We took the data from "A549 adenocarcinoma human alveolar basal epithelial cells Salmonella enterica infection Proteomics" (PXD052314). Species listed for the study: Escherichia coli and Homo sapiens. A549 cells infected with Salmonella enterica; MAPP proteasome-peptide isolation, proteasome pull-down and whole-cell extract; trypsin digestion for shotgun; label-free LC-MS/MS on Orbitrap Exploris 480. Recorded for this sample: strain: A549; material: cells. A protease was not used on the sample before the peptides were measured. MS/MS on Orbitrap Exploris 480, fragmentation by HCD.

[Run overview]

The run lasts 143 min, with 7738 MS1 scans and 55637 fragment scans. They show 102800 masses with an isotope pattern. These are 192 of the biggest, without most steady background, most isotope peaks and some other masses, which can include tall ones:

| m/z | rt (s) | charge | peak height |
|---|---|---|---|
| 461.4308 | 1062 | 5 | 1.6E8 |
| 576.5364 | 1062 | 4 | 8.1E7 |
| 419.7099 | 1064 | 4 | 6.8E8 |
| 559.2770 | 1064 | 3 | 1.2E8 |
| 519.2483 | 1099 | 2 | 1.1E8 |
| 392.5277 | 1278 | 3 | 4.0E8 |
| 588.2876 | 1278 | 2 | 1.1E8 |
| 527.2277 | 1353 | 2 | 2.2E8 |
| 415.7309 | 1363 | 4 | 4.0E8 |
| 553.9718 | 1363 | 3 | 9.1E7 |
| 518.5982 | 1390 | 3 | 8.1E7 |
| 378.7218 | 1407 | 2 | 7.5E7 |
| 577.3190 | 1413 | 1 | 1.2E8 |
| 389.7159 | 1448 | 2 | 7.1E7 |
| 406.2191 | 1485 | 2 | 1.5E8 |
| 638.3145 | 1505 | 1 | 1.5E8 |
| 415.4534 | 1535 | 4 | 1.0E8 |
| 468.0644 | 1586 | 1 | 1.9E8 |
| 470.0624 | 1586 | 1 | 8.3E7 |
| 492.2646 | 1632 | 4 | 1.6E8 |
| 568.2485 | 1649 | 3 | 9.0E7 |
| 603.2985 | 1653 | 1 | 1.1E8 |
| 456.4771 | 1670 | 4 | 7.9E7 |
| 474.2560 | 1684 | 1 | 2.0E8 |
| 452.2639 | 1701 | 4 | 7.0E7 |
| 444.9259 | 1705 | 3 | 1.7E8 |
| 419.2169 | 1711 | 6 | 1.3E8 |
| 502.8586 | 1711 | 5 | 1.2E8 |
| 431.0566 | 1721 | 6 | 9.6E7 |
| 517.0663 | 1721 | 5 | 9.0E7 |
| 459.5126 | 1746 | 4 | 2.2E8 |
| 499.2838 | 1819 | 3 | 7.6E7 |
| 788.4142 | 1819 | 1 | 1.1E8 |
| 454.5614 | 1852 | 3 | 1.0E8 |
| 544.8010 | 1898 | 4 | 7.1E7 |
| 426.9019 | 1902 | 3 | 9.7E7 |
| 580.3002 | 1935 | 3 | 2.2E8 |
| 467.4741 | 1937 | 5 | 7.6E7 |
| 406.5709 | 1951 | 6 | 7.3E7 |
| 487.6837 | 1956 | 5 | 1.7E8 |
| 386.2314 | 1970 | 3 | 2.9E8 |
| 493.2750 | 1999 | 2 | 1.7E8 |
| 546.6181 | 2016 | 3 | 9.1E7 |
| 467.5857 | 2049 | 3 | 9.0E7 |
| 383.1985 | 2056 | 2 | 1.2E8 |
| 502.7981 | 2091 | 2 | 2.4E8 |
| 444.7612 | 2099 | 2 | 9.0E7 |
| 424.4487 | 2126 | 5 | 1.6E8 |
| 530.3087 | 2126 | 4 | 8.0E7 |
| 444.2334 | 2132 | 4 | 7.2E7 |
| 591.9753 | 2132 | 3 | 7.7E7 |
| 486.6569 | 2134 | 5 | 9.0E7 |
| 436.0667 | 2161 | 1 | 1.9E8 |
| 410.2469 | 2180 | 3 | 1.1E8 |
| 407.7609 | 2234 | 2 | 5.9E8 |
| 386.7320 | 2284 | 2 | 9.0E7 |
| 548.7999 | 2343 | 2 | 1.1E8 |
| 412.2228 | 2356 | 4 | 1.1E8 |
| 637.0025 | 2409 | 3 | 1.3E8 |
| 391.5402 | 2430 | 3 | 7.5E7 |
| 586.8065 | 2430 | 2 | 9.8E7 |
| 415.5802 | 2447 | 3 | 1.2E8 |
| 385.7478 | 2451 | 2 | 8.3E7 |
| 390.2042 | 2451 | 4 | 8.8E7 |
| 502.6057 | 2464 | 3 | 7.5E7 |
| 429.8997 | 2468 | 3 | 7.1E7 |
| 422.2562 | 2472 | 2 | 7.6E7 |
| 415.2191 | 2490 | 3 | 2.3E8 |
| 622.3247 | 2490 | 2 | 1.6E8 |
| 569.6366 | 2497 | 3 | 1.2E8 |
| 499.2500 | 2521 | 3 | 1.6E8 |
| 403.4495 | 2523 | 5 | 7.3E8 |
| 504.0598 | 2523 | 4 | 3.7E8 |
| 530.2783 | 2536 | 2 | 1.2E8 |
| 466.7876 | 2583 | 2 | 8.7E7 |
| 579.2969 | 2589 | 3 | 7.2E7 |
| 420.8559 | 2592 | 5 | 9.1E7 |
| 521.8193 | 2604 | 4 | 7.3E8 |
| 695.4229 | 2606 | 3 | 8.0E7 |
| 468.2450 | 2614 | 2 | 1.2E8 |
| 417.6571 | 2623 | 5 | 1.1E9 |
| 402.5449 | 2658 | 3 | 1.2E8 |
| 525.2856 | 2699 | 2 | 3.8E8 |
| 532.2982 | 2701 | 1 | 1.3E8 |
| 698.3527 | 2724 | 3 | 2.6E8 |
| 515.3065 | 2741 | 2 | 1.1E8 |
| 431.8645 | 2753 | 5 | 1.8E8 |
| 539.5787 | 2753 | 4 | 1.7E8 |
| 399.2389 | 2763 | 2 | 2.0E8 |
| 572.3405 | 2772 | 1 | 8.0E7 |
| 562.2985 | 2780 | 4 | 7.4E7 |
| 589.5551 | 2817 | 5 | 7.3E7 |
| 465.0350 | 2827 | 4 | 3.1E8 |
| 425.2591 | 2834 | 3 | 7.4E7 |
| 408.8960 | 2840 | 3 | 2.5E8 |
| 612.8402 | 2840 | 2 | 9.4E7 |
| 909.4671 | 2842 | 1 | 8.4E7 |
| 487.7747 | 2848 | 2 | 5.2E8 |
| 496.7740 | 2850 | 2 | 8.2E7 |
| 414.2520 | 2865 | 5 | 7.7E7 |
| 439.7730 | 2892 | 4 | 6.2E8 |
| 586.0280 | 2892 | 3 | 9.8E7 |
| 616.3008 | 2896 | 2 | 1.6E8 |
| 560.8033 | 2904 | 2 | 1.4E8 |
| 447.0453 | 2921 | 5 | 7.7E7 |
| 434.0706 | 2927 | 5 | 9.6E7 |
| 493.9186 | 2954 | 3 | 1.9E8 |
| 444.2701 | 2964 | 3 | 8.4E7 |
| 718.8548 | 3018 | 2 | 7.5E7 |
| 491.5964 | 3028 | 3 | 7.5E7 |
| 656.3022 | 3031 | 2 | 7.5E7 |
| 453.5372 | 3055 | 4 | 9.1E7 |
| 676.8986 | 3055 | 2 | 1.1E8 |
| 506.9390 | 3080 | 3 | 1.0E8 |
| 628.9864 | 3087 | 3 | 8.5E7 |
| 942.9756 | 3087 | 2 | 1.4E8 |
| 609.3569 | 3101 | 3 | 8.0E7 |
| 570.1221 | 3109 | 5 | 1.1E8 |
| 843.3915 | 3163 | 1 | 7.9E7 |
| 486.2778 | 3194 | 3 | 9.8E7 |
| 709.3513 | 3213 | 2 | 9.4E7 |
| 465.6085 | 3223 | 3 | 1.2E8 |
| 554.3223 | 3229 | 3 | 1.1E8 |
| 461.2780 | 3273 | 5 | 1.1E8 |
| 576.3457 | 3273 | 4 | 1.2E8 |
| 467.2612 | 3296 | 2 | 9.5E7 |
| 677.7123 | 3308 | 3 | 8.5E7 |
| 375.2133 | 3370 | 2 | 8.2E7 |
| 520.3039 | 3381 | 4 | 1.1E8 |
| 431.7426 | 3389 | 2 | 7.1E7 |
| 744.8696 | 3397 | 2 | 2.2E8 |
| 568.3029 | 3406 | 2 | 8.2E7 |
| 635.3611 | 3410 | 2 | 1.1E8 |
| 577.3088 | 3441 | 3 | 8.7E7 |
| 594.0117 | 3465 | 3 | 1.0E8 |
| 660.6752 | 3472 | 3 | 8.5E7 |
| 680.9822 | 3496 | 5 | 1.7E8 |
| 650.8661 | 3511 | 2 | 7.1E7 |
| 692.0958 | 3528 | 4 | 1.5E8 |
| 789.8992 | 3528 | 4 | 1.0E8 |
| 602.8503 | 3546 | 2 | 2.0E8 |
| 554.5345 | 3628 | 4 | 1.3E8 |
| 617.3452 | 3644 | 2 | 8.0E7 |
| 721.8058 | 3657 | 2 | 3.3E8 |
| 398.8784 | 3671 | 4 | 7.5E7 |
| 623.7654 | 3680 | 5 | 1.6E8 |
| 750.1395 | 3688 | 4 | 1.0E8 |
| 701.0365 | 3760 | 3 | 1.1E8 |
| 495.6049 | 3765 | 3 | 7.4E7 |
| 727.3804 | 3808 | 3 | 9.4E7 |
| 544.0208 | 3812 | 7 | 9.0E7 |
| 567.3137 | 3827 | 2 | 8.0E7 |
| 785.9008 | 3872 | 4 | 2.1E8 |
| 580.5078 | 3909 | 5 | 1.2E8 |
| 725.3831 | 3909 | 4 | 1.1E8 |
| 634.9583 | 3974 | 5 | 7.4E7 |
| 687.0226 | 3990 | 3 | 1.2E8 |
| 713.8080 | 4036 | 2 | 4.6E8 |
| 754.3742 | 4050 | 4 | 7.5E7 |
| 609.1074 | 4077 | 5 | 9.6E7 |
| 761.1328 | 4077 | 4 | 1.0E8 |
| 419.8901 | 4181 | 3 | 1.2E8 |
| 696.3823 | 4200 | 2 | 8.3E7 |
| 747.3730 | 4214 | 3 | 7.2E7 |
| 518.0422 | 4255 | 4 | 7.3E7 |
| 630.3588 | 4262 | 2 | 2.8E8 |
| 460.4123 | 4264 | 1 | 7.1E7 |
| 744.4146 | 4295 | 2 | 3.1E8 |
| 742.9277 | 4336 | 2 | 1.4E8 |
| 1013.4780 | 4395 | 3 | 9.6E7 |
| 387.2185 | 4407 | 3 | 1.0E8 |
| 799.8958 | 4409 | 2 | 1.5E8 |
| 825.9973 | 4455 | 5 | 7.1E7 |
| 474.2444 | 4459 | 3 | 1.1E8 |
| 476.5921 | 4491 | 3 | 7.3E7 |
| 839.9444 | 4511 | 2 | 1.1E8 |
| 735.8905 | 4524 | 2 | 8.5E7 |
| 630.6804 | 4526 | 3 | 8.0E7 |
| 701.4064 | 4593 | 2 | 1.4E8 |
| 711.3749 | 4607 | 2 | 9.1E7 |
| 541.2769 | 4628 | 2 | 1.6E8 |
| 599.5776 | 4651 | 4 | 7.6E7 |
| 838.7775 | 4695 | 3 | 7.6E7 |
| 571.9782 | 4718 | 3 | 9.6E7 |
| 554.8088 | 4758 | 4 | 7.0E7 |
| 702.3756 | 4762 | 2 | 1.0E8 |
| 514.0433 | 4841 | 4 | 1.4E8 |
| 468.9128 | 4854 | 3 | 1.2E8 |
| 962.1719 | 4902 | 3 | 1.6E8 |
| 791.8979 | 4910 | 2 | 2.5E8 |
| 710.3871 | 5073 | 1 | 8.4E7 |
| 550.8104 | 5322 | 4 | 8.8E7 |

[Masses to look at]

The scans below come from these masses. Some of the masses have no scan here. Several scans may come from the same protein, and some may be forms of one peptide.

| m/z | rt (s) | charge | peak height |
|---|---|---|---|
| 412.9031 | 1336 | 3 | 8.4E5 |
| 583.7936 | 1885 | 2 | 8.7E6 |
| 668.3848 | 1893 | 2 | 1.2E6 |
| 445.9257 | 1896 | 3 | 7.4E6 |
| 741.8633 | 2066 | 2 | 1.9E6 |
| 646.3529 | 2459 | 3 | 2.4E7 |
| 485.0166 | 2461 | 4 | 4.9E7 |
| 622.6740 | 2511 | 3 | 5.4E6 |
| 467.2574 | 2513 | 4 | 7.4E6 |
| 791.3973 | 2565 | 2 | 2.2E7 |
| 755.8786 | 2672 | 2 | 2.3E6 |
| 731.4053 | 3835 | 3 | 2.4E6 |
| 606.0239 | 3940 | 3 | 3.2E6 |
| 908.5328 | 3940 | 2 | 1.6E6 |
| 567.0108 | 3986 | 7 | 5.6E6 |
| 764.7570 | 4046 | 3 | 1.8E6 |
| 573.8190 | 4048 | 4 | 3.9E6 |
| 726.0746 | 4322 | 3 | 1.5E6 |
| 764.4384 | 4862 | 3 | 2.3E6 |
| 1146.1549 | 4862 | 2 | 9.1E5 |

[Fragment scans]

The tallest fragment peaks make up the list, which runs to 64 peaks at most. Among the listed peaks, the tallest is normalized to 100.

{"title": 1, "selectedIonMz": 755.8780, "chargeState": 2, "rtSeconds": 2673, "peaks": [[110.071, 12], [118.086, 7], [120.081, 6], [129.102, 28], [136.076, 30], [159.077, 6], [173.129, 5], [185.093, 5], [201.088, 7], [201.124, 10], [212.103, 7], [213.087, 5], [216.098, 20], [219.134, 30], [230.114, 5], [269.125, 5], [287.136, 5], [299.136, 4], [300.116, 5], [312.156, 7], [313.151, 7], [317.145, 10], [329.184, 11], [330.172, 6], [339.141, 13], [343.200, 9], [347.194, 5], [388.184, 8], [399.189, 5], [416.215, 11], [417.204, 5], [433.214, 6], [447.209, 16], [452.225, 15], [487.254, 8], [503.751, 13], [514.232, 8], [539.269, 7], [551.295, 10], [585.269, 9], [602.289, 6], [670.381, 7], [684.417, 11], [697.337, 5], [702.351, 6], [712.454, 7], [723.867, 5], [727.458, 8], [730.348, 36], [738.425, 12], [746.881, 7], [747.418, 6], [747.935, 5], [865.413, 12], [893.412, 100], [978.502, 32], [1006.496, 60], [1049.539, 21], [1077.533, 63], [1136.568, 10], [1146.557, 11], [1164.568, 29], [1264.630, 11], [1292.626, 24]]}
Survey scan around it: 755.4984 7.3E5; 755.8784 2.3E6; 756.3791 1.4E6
Matches: {"DSRATAGAYIASQTV": "99%"}
From: Proteasome subunit beta type-5 (PSMB5, P28074)
Fragment matches: 118.09: y1, 136.08: Y immonium, 159.08: int(AS), 201.12: y2-H2O, 212.10: int(QT-H2O), 216.10: int(SQ), 219.13: y2, 230.11: int(QT), 269.13: int(ASQ-H2O), 287.14: int(ASQ), 299.14: int(SQT-H2O), 317.15: int(SQT), 329.18: y3-H2O, 347.19: y3, 388.18: int(ASQT), 416.22: y4-H2O, 447.21: b9++, 487.25: y5-H2O, 503.75: b10++, 539.27: b11++, 585.27: b6-NH3, 602.29: b6, 697.34: b14++, 702.35: a8, 730.35: b8, 746.88: precursor-H2O++, 865.41: a9, 893.41: b9, 978.50: a10, 1006.50: b10, 1049.54: a11, 1077.53: b11, 1136.57: a12, 1146.56: b12-H2O, 1164.57: b12, 1264.63: a13, 1292.63: b13

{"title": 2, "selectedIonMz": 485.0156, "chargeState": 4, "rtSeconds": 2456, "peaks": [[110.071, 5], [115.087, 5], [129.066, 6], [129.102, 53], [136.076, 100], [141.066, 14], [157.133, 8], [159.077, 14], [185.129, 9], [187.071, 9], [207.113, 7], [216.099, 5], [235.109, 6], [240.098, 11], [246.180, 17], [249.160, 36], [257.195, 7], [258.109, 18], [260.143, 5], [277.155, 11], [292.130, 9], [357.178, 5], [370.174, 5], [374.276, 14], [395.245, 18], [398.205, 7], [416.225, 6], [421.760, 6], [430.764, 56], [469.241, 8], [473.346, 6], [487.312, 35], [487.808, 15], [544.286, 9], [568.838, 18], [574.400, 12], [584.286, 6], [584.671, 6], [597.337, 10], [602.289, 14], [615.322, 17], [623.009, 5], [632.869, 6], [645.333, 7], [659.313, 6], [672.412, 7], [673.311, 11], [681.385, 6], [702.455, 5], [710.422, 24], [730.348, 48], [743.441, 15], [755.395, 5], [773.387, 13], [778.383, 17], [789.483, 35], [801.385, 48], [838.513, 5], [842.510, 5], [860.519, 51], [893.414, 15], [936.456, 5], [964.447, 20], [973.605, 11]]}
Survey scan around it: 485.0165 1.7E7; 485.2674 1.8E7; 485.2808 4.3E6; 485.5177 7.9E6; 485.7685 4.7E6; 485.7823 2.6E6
Matches: {"ADSRATAGAYIASQTVKKV": "99%"}
From: Proteasome subunit beta type-5 (PSMB5, P28074)
Fragment matches: 129.07: int(AG), 136.08: Y immonium, 157.13: int(IA-CO), 159.08: a2, 185.13: int(IA), 187.07: b2, 207.11: int(AY-CO), 216.10: int(SQ), 235.11: int(AY), 246.18: y2, 249.16: int(YI-CO), 257.20: int(KK), 277.16: int(YI), 292.13: int(GAY), 374.28: y3, 395.25: y7++, 416.23: int(SRAT), 421.76: y8-H2O++, 430.76: y8++, 473.35: y4, 568.84: y10++, 602.29: b6, 632.87: y12++, 702.46: y6, 730.35: b8, 773.39: b16-H2O++, 789.48: y7, 801.39: b9, 842.51: y8-H2O, 860.52: y8, 936.46: a10, 964.45: b10, 973.61: y9

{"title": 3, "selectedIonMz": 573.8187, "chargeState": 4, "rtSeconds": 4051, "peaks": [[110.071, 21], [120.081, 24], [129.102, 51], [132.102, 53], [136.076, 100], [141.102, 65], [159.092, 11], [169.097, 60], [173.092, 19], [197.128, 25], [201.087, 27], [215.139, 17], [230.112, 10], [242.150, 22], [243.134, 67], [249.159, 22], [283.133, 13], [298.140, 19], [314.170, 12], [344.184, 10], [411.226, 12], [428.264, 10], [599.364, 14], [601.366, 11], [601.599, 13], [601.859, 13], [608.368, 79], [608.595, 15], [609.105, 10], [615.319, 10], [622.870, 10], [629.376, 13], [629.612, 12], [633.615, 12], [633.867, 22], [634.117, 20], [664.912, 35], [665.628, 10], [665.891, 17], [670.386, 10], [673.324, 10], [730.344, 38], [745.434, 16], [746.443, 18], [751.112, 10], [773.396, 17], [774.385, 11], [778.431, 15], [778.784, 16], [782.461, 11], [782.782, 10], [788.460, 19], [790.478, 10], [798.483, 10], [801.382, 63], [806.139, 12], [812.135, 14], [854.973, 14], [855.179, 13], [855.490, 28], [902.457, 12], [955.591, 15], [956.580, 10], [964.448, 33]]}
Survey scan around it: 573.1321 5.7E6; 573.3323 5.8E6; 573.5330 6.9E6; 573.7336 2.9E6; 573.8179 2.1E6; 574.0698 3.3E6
Compared with scan 2, the neutral mass is about 355.21 Da heavier. Shared peaks include that scan's b8, b9 and b10. Moved by the same mass, divided by the ion's charge: that scan's y8++ to 608.37 (y11++ here), y10++ to 746.44 (y13++ here).
Matches: {"ADSRATAGAYIASQTVKKVIEI": "90%"}
From: Proteasome subunit beta type-5 (PSMB5, P28074)
Fragment matches: 132.10: y1, 136.08: Y immonium, 230.11: int(TAG), 243.13: y2-H2O, 599.36: y11-H2O++, 608.37: y11++, 664.91: y12++, 673.32: b7, 730.34: b8, 746.44: y13++, 801.38: b9, 964.45: b10

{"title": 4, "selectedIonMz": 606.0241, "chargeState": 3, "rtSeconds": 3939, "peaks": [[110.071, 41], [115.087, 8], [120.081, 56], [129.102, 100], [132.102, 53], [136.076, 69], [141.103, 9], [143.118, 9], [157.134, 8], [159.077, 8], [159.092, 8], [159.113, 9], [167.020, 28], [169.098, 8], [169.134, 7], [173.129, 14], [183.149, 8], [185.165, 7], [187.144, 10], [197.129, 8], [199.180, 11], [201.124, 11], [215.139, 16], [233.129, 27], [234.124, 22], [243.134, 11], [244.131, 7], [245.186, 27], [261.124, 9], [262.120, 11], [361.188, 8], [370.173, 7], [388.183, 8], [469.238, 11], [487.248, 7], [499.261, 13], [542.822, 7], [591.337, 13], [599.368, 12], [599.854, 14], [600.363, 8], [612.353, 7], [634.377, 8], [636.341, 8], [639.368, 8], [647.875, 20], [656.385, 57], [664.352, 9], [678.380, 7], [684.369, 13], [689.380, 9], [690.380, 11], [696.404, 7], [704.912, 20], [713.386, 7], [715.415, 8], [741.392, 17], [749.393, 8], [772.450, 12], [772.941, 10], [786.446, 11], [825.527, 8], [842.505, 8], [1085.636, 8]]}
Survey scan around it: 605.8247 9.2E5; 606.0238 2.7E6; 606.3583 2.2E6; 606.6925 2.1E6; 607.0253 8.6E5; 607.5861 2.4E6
Matches: {"ASQTVKKVIEINPYLL": "99%"}
From: Proteasome subunit beta type-5 (PSMB5, P28074)
Fragment matches: 132.10: y1, 136.08: Y immonium, 159.08: b2, 245.19: y2, 370.17: b4-H2O, 388.18: b4, 469.24: b5-H2O, 487.25: b5, 542.82: b10++, 599.37: b11++, 647.88: b12-NH3++, 656.39: b12++, 696.40: b13-NH3++, 704.91: b13++, 786.45: b14++, 842.51: b8

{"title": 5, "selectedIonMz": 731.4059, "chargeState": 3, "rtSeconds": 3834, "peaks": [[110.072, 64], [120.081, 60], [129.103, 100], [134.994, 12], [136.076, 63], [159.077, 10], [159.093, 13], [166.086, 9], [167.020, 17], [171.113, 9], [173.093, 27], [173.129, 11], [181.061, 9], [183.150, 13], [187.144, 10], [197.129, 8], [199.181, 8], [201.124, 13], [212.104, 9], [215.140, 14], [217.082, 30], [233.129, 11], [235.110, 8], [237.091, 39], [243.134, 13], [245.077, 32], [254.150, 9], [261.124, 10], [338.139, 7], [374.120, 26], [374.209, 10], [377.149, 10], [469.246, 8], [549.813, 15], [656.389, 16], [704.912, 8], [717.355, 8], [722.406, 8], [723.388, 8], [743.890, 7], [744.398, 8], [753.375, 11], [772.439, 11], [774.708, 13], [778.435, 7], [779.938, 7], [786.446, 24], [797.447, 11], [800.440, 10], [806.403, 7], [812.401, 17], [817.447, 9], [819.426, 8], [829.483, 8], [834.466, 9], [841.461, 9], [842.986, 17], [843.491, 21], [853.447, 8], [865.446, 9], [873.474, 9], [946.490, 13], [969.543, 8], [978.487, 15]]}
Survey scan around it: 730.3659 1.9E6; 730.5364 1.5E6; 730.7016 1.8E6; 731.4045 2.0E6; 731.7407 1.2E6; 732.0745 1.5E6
Compared with scan 4, this peptide measures about 376.15 Da heavier. Recurring here: that scan's b2, b12++, b13++ and b14++.
Matches: {"ASQTVKKVIEINPYLLGTM[+15.9949]A": "90%"}
From: Proteasome subunit beta type-5 (PSMB5, P28074)
Fragment matches: 136.08: Y immonium, 159.08: b2, 173.09: y2-CH4SO, 237.09: y2, 338.14: y3, 374.21: int(PYL), 377.15: y4-H2O, 469.25: b5-H2O, 656.39: b12++, 704.91: b13++, 786.45: b14++, 817.45: y8-CH4SO, 834.47: b15-NH3++, 842.99: b15++, 843.49: b15++ 13C

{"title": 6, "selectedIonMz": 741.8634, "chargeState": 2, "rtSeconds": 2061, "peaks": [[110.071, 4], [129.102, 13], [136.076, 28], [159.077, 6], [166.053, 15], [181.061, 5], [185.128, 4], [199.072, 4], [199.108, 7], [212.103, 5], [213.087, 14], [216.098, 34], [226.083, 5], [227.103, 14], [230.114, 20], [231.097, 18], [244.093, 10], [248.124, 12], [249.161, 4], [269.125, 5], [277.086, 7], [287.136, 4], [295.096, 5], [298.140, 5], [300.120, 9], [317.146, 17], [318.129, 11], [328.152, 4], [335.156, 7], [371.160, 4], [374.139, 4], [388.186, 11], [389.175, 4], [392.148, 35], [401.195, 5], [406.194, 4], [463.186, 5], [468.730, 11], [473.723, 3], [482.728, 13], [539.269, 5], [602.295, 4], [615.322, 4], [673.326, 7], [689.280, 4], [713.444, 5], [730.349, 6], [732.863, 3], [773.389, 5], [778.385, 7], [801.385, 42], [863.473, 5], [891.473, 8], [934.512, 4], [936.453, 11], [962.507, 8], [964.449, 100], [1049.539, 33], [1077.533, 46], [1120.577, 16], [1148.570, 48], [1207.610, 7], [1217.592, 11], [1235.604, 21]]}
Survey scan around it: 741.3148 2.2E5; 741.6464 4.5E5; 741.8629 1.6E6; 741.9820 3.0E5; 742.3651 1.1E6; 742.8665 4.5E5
Against scan 2, this peptide measures about 454.32 Da lighter. Shared peaks include that scan's b6, b8, b9 and b10. Moved by the same mass: that scan's y7 to 335.16 (y3 here), y8 to 406.19 (y4 here).
Matches: {"ADSRATAGAYIASQT": "99%"}
From: Proteasome subunit beta type-5 (PSMB5, P28074)
Fragment matches: 136.08: Y immonium, 159.08: a2, 185.13: int(IA), 216.10: int(SQ), 230.11: y2-H2O, 231.10: y2-NH3, 248.12: y2, 269.13: int(ASQ-H2O), 287.14: int(ASQ), 317.15: y3-H2O, 318.13: y3-NH3, 335.16: y3, 388.19: y4-H2O, 401.20: b9++, 406.19: y4, 473.72: b10-H2O++, 482.73: b10++, 539.27: b11++, 602.30: b6, 673.33: b7, 730.35: b8, 732.86: precursor-H2O++, 773.39: a9, 801.39: b9, 936.45: a10, 964.45: b10, 1049.54: a11, 1077.53: b11, 1120.58: a12, 1148.57: b12, 1207.61: a13, 1217.59: b13-H2O, 1235.60: b13

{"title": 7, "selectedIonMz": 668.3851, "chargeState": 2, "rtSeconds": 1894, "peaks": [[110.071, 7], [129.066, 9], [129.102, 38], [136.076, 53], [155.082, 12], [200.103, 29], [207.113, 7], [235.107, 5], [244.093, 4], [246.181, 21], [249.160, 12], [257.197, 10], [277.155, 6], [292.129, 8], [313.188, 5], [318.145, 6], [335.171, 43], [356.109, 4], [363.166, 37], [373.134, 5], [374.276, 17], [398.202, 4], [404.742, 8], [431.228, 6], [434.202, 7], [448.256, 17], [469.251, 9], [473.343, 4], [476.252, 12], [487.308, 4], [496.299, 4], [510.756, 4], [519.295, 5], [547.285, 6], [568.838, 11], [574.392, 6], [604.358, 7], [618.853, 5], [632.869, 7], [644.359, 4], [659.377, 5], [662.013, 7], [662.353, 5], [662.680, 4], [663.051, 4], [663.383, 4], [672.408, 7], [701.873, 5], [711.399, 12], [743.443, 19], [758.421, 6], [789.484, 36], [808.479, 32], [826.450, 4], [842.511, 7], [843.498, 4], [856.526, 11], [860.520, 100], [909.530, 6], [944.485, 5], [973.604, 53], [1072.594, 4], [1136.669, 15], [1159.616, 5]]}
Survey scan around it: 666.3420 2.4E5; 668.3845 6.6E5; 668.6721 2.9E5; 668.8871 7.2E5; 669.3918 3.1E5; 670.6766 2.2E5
Against scan 2, this peptide measures about 601.28 Da lighter. Recurring here: scan 2's y2, y3, y4, y7, y8, y9, y10++ and y12++. Shifted by that mass: scan 2's b8 to 129.07 (b2 here), b9 to 200.10 (b3 here), b10 to 363.17 (b4 here).
Matches: {"AGAYIASQTVKKV": "99%"}
From: Proteasome subunit beta type-5 (PSMB5, P28074)
Fragment matches: 129.07: b2, 136.08: Y immonium, 200.10: b3, 207.11: int(AY-CO), 235.11: int(AY), 246.18: y2, 249.16: int(YI-CO), 257.20: int(KK), 277.16: int(YI), 292.13: int(GAY), 335.17: a4, 363.17: b4, 374.28: y3, 448.26: a5, 473.34: y4, 476.25: b5, 487.31: y9++, 519.30: a6, 547.29: b6, 568.84: y10++, 574.39: y5, 604.36: y11++, 632.87: y12++, 659.38: precursor-H2O++, 789.48: y7, 842.51: y8-H2O, 843.50: y8-NH3, 860.52: y8, 944.49: b10-H2O, 973.60: y9, 1136.67: y10
Apparently also in the isolation window: QDEIIDKSYTPSKIRHA/3 at m/z 667.69, with 244.09: b2, 373.13: b3, 496.30: y4, 808.48: y7, 909.53: y8, 1072.59: y9, 1159.62: y10

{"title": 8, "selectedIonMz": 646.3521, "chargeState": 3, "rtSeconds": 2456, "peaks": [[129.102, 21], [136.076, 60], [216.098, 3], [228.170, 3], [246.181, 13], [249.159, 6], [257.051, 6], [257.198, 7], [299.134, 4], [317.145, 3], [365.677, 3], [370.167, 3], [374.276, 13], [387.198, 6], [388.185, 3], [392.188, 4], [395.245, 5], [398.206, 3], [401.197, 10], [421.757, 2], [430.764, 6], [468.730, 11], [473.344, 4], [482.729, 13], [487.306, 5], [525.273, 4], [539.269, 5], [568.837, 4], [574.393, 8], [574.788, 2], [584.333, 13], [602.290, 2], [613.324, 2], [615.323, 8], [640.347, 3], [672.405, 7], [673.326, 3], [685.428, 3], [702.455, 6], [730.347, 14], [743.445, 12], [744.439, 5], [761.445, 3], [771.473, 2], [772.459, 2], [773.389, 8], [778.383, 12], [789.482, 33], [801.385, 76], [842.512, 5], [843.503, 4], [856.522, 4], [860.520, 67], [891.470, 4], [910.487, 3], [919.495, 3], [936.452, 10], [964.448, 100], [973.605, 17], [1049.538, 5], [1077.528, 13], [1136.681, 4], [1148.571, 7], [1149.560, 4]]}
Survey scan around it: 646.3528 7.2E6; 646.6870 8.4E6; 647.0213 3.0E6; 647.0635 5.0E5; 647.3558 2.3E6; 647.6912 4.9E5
The same neutral mass as scan 2, in a different charge state and at about the same time. The peaks in common include that scan's y4, y6, y7, y7++, y8, y8++, y9 and y10++.
Matches: {"ADSRATAGAYIASQTVKKV": "99%"}
From: Proteasome subunit beta type-5 (PSMB5, P28074)
Fragment matches: 136.08: Y immonium, 216.10: int(SQ), 228.17: y2-H2O, 246.18: y2, 257.20: int(KK), 299.13: int(SQT-H2O), 317.15: int(SQT), 365.68: b8++, 374.28: y3, 388.19: int(ASQT), 392.19: b9-H2O++, 395.25: y7++, 401.20: b9++, 421.76: y8-H2O++, 430.76: y8++, 473.34: y4, 482.73: b10++, 487.31: y9++, 539.27: b11++, 568.84: y10++, 574.39: y5, 574.79: b12++, 584.33: y17+++, 602.29: b6, 640.35: precursor-H2O+++, 673.33: b7, 685.43: y6-NH3, 702.46: y6, 730.35: b8, 771.47: y7-H2O, 772.46: y7-NH3, 773.39: b16-H2O++, 789.48: y7, 801.39: b9, 842.51: y8-H2O, 860.52: y8, 910.49: b18++, 936.45: a10, 964.45: b10, 973.61: y9, 1049.54: a11, 1077.53: b11, 1148.57: b12

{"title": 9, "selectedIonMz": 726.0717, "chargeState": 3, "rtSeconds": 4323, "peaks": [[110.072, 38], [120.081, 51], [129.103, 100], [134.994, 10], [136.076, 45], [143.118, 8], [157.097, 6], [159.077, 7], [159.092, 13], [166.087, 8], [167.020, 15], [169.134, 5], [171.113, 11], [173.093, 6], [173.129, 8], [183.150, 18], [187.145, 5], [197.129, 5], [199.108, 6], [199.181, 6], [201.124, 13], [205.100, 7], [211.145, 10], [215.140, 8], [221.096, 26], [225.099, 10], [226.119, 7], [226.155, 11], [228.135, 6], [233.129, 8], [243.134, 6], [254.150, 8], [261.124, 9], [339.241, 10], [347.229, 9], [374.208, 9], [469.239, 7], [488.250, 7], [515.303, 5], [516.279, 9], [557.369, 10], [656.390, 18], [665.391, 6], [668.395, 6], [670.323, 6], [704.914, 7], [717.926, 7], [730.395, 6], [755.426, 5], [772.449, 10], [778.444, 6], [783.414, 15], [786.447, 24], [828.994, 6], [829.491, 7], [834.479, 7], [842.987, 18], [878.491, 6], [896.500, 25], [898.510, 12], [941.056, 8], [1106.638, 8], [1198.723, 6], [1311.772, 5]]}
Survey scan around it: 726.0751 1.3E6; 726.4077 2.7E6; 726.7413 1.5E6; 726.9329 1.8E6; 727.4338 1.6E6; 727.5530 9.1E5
Against scan 5, this peptide measures about 16.00 Da lighter. Shared peaks include that scan's b2, b12++, b13++, b14++ and b15++.
Matches: {"ASQTVKKVIEINPYLLGTMA": "90%"}
From: Proteasome subunit beta type-5 (PSMB5, P28074)
Fragment matches: 136.08: Y immonium, 159.08: b2, 221.10: y2, 374.21: int(PYL), 469.24: b5-H2O, 488.25: int(INPY), 656.39: b12++, 704.91: b13++, 786.45: b14++, 834.48: b15-NH3++, 842.99: b15++, 1311.77: b12
Apparently also in the isolation window: HSLNAFLLPIKTV/2 at m/z 726.93, with 225.10: b2, 347.23: y3, 557.37: y5, 783.41: b7, 896.50: b8, 1106.64: b10

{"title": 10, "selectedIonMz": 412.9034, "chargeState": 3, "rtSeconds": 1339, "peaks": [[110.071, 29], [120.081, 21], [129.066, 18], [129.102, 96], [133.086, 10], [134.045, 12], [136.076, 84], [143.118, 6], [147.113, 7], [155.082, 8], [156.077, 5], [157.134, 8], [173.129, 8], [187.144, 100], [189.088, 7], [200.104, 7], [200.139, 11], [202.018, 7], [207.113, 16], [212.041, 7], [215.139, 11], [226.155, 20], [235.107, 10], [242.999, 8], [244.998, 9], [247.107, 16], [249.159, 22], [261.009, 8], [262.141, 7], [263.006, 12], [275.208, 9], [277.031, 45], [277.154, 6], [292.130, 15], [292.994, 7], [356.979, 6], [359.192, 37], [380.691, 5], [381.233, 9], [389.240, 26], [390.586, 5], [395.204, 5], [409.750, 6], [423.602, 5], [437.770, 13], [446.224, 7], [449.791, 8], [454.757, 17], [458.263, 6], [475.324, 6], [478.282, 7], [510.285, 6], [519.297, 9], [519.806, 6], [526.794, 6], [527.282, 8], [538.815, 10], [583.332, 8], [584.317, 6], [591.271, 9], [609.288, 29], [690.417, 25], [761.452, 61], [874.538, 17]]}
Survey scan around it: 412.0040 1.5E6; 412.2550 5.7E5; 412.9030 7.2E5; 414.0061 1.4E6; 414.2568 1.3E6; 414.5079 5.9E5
Against scan 7, the neutral mass is about 99.07 Da lighter. Recurring here: that scan's b2 and b3. Shifted by that mass: that scan's y2 to 147.11 (y1 here), y3 to 275.21 (y2 here), y5 to 475.32 (y4 here), y7 to 690.42 (y6 here), y8 to 761.45 (y7 here).
Matches: {"AGAYIASQTVKK": "99%"}
From: Proteasome subunit beta type-5 (PSMB5, P28074)
Fragment matches: 129.07: b2, 129.10: y1-H2O, 136.08: Y immonium, 147.11: y1, 200.10: b3, 275.21: y2, 292.13: int(GAY), 381.23: y7++, 437.77: y8++, 475.32: y4, 519.30: y9++, 583.33: y11++, 690.42: y6, 761.45: y7, 874.54: y8

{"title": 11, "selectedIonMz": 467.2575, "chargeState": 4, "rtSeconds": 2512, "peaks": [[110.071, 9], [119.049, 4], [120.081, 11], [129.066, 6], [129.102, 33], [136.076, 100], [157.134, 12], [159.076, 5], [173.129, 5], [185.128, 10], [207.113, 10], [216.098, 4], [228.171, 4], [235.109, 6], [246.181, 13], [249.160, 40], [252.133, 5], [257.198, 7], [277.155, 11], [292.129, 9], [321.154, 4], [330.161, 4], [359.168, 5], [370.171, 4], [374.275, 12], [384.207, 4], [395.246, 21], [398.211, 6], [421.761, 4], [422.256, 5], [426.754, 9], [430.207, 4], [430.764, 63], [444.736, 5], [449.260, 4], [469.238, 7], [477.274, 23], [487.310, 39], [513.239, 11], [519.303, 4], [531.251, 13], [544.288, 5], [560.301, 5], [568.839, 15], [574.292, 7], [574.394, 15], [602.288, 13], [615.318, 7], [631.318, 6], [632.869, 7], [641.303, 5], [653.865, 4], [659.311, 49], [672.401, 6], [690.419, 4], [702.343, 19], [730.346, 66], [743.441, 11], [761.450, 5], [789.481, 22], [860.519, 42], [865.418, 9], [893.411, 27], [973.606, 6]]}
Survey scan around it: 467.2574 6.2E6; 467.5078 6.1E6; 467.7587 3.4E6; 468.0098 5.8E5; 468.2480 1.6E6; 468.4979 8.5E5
Against scan 2, this peptide measures about 71.03 Da lighter. The peaks in common include scan 2's y3, y7, y7++, y8, y8++, y9, y10++ and y12++. Shifted by that mass: scan 2's b6 to 531.25 (b5 here), b8 to 659.31 (b7 here), b9 to 730.35 (b8 here), b10 to 893.41 (b9 here).
Matches: {"DSRATAGAYIASQTVKKV": "99%"}
From: Proteasome subunit beta type-5 (PSMB5, P28074)
Fragment matches: 129.07: int(AG), 136.08: Y immonium, 157.13: int(IA-CO), 159.08: int(AS), 185.13: int(IA), 207.11: int(AY-CO), 216.10: int(SQ), 228.17: y2-H2O, 235.11: int(AY), 246.18: y2, 249.16: int(YI-CO), 257.20: int(KK), 277.16: int(YI), 292.13: int(GAY), 321.15: b7-H2O++, 330.16: b7++, 359.17: b3, 374.28: y3, 395.25: y7++, 421.76: y8-H2O++, 422.26: y8-NH3++, 430.21: b4, 430.76: y8++, 487.31: y9++, 513.24: b5-H2O, 531.25: b5, 568.84: y10++, 574.29: a6, 574.39: y5, 602.29: b6, 631.32: a7, 632.87: y12++, 641.30: b7-H2O, 659.31: b7, 730.35: b8, 789.48: y7, 860.52: y8, 865.42: a9, 893.41: b9, 973.61: y9

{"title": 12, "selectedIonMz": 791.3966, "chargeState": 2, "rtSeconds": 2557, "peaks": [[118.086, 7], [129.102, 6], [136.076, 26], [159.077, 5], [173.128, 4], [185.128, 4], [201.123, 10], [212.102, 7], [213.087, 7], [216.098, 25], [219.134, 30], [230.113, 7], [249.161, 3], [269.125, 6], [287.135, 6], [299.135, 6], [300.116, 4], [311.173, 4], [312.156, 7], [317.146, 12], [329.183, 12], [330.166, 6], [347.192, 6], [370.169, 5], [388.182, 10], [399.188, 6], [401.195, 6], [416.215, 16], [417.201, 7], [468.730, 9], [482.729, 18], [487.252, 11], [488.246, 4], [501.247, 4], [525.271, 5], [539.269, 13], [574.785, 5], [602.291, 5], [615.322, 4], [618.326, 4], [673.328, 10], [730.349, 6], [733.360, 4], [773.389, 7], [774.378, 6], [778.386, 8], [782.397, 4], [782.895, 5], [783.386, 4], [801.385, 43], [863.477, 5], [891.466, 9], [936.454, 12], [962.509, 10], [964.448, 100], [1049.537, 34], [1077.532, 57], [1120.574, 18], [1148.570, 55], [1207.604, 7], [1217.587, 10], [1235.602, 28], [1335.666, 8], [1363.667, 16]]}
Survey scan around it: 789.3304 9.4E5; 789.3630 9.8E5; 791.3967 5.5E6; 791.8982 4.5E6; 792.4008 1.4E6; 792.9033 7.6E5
Relative to scan 1, this peptide measures about 71.04 Da heavier. Recurring here: scan 1's y1, y2 and y3. Shifted by that mass, divided by the ion's charge: that scan's b6 to 673.33 (b7 here), b8 to 801.39 (b9 here), b9 to 964.45 (b10 here), b9++ to 482.73 (b10++ here), b10 to 1077.53 (b11 here).
Matches: {"ADSRATAGAYIASQTV": "99%"}
From: Proteasome subunit beta type-5 (PSMB5, P28074)
Fragment matches: 118.09: y1, 136.08: Y immonium, 159.08: a2, 185.13: int(IA), 201.12: y2-H2O, 212.10: int(QT-H2O), 216.10: int(SQ), 219.13: y2, 230.11: int(QT), 269.13: int(ASQ-H2O), 287.14: int(ASQ), 299.14: int(SQT-H2O), 317.15: int(SQT), 329.18: y3-H2O, 330.17: y3-NH3, 347.19: y3, 388.18: int(ASQT), 401.20: b9++, 416.22: y4-H2O, 417.20: y4-NH3, 482.73: b10++, 487.25: y5-H2O, 501.25: b5, 539.27: b11++, 574.79: b12++, 602.29: b6, 673.33: b7, 730.35: b8, 773.39: a9, 782.40: precursor-H2O++, 782.90: precursor-H2O++ 13C, 801.39: b9, 891.47: y9-H2O, 936.45: a10, 964.45: b10, 1049.54: a11, 1077.53: b11, 1120.57: a12, 1148.57: b12, 1207.60: a13, 1217.59: b13-H2O, 1235.60: b13, 1335.67: a14, 1363.67: b14

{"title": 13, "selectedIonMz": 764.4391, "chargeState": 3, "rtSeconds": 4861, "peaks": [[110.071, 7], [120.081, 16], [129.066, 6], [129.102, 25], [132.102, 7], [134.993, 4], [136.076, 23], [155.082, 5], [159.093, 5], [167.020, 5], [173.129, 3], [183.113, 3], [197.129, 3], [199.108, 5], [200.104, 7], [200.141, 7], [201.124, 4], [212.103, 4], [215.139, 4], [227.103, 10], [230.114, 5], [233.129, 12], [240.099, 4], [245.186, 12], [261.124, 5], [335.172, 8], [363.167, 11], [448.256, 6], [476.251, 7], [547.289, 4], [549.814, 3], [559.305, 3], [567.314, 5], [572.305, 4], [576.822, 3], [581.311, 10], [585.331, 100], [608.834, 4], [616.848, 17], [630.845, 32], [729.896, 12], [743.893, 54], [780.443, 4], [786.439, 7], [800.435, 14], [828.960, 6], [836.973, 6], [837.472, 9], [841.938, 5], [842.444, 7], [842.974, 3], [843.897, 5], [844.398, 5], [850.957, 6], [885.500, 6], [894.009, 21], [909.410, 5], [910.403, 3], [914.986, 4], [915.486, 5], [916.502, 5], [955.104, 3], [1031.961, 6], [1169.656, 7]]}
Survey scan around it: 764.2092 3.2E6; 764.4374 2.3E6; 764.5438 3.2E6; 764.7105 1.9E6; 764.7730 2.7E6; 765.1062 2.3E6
Compared with scan 4, this peptide measures about 475.25 Da heavier. The peaks in common include scan 4's y1 and y2. Moved by the same mass, divided by the ion's charge: scan 4's b10++ to 780.44 (b15++ here), b12++ to 894.01 (b17++ here).
Matches: {"AGAYIASQTVKKVIEINPYLL": "99%"}
From: Proteasome subunit beta type-5 (PSMB5, P28074)
Fragment matches: 129.07: b2, 132.10: y1, 136.08: Y immonium, 200.10: b3, 245.19: y2, 335.17: a4, 363.17: b4, 448.26: a5, 476.25: b5, 547.29: b6, 780.44: b15++, 885.50: b17-NH3++, 894.01: b17++

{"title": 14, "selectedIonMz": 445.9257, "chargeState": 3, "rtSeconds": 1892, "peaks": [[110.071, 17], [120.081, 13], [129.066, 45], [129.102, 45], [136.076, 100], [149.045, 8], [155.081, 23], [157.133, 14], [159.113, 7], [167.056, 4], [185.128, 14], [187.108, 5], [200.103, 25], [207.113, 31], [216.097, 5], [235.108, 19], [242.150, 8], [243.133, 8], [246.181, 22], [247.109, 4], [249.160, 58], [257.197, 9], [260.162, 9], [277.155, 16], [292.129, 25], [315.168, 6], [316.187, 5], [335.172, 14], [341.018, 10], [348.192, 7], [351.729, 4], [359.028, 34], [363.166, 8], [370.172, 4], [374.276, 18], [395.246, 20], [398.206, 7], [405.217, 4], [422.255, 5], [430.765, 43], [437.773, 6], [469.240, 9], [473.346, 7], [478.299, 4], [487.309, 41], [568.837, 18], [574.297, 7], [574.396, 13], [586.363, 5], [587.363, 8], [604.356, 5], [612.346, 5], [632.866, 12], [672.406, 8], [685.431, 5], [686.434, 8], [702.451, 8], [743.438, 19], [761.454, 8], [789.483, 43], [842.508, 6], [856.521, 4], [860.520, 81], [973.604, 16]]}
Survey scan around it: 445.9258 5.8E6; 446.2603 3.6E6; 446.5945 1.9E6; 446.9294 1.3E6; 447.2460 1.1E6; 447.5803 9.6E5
Same neutral mass as scan 7, at another charge and at about the same time. Recurring here: that scan's y5, y7, y8, y9, y9++, y10++, y11++ and y12++.
Matches: {"AGAYIASQTVKKV": "99%"}
From: Proteasome subunit beta type-5 (PSMB5, P28074)
Fragment matches: 129.07: b2, 136.08: Y immonium, 157.13: int(IA-CO), 185.13: int(IA), 200.10: b3, 207.11: int(AY-CO), 216.10: int(SQ), 235.11: int(AY), 246.18: y2, 249.16: int(YI-CO), 257.20: int(KK), 277.16: int(YI), 292.13: int(GAY), 335.17: a4, 348.19: int(AYI), 351.73: y6++, 363.17: b4, 374.28: y3, 395.25: y7++, 405.22: int(GAYI), 422.26: y8-NH3++, 430.77: y8++, 473.35: y4, 478.30: y9-H2O++, 487.31: y9++, 568.84: y10++, 574.40: y5, 604.36: y11++, 632.87: y12++, 702.45: y6, 789.48: y7, 842.51: y8-H2O, 860.52: y8, 973.60: y9

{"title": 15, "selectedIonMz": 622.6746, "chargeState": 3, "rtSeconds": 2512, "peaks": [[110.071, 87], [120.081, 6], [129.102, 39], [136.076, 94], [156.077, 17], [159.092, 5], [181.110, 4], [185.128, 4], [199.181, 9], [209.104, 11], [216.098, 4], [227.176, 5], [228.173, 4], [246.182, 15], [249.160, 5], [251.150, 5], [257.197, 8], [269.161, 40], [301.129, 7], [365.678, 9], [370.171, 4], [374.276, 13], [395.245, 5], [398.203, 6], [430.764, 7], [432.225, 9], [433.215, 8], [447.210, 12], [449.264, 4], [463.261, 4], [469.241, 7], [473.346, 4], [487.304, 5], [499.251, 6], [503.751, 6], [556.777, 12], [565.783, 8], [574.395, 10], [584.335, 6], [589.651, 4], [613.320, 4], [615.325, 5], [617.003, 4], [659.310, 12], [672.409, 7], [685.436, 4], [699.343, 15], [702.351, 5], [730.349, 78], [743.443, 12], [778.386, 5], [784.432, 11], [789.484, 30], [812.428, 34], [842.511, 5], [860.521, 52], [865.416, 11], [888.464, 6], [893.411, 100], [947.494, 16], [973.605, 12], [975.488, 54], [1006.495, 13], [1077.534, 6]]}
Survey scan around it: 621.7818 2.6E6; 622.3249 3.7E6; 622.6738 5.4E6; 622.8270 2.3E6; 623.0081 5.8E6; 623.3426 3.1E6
The same neutral mass as scan 11, at another charge and at about the same time. Recurring here: scan 11's y3, y5, y7, y7++, y8, y8++, y9 and y9++.
Matches: {"DSRATAGAYIASQTVKKV": "99%"}
From: Proteasome subunit beta type-5 (PSMB5, P28074)
Fragment matches: 136.08: Y immonium, 185.13: int(IA), 216.10: int(SQ), 228.17: y2-H2O, 246.18: y2, 257.20: int(KK), 365.68: b8++, 374.28: y3, 395.25: y7++, 430.76: y8++, 447.21: b9++, 473.35: y4, 487.30: y9++, 503.75: b10++, 574.40: y5, 584.34: y17+++, 617.00: precursor-NH3+++, 659.31: b7, 702.35: a8, 730.35: b8, 789.48: y7, 842.51: y8-H2O, 860.52: y8, 865.42: a9, 893.41: b9, 973.61: y9, 1006.50: b10, 1077.53: b11
Apparently also in the isolation window: AREAEAAIYHL/2 at m/z 622.33, with 269.16: y2, 432.23: y3, 699.34: b7, 812.43: b8, 975.49: b9

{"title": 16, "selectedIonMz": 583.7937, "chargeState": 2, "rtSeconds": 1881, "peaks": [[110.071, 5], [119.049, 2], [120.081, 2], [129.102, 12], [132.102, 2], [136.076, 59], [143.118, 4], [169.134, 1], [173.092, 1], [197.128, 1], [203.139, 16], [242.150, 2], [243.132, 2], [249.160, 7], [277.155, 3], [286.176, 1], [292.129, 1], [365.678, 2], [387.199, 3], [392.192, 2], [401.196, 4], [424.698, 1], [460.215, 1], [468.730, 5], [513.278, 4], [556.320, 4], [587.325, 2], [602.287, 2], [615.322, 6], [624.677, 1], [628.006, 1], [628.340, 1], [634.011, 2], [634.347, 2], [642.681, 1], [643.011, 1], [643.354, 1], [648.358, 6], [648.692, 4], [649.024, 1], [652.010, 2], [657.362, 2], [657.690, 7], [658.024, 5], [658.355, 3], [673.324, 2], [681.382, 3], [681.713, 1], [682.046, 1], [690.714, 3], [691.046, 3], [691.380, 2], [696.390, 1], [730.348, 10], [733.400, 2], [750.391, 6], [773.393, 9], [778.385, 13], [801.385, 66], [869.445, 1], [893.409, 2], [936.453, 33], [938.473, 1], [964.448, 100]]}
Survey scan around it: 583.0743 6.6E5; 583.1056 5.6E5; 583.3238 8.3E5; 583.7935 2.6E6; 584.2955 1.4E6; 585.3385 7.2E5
Relative to scan 6, this peptide measures about 316.14 Da lighter. The peaks in common include scan 6's b6, b7, b8, b9, b9++ and b10.
Matches: {"ADSRATAGAYIA": "90%"}
From: Proteasome subunit beta type-5 (PSMB5, P28074)
Fragment matches: 136.08: Y immonium, 173.09: int(AT), 203.14: y2, 249.16: int(YI-CO), 277.16: int(YI), 292.13: int(GAY), 365.68: b8++, 392.19: b9-H2O++, 401.20: b9++, 602.29: b6, 673.32: b7, 730.35: b8, 773.39: a9, 801.39: b9, 936.45: a10, 964.45: b10

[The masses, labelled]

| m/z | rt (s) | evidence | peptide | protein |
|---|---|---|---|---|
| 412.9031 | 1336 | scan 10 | AGAYIASQTVKK | PSMB5 |
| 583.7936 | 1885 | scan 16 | ADSRATAGAYIA | PSMB5 |
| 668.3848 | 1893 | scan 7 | AGAYIASQTVKKV | PSMB5 |
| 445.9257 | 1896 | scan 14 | AGAYIASQTVKKV | PSMB5 |
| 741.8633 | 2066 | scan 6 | ADSRATAGAYIASQT | PSMB5 |
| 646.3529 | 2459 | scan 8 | ADSRATAGAYIASQTVKKV | PSMB5 |
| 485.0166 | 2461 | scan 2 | ADSRATAGAYIASQTVKKV | PSMB5 |
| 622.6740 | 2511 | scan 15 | DSRATAGAYIASQTVKKV | PSMB5 |
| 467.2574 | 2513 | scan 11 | DSRATAGAYIASQTVKKV | PSMB5 |
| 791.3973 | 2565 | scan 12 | ADSRATAGAYIASQTV | PSMB5 |
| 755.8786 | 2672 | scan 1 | DSRATAGAYIASQTV | PSMB5 |
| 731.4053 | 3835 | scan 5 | ASQTVKKVIEINPYLLGTM[+15.9949]A | PSMB5 |
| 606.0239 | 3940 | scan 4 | ASQTVKKVIEINPYLL | PSMB5 |
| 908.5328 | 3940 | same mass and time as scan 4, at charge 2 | ASQTVKKVIEINPYLL | PSMB5 |
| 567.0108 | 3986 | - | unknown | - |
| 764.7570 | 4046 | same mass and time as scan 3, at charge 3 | ADSRATAGAYIASQTVKKVIEI | PSMB5 |
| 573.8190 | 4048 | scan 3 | ADSRATAGAYIASQTVKKVIEI | PSMB5 |
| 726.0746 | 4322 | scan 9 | ASQTVKKVIEINPYLLGTMA | PSMB5 |
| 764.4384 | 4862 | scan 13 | AGAYIASQTVKKVIEINPYLL | PSMB5 |
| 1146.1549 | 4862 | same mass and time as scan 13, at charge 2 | AGAYIASQTVKKVIEINPYLL | PSMB5 |

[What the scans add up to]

- Scans 1, 2, 3, 4, 5, 6, 7, 8, 9, 10, 11, 12, 13, 14, 15 and 16: 12 peptides of Proteasome subunit beta type-5 (PSMB5, P28074). These scans cover residues 75-105 of its 263 residues.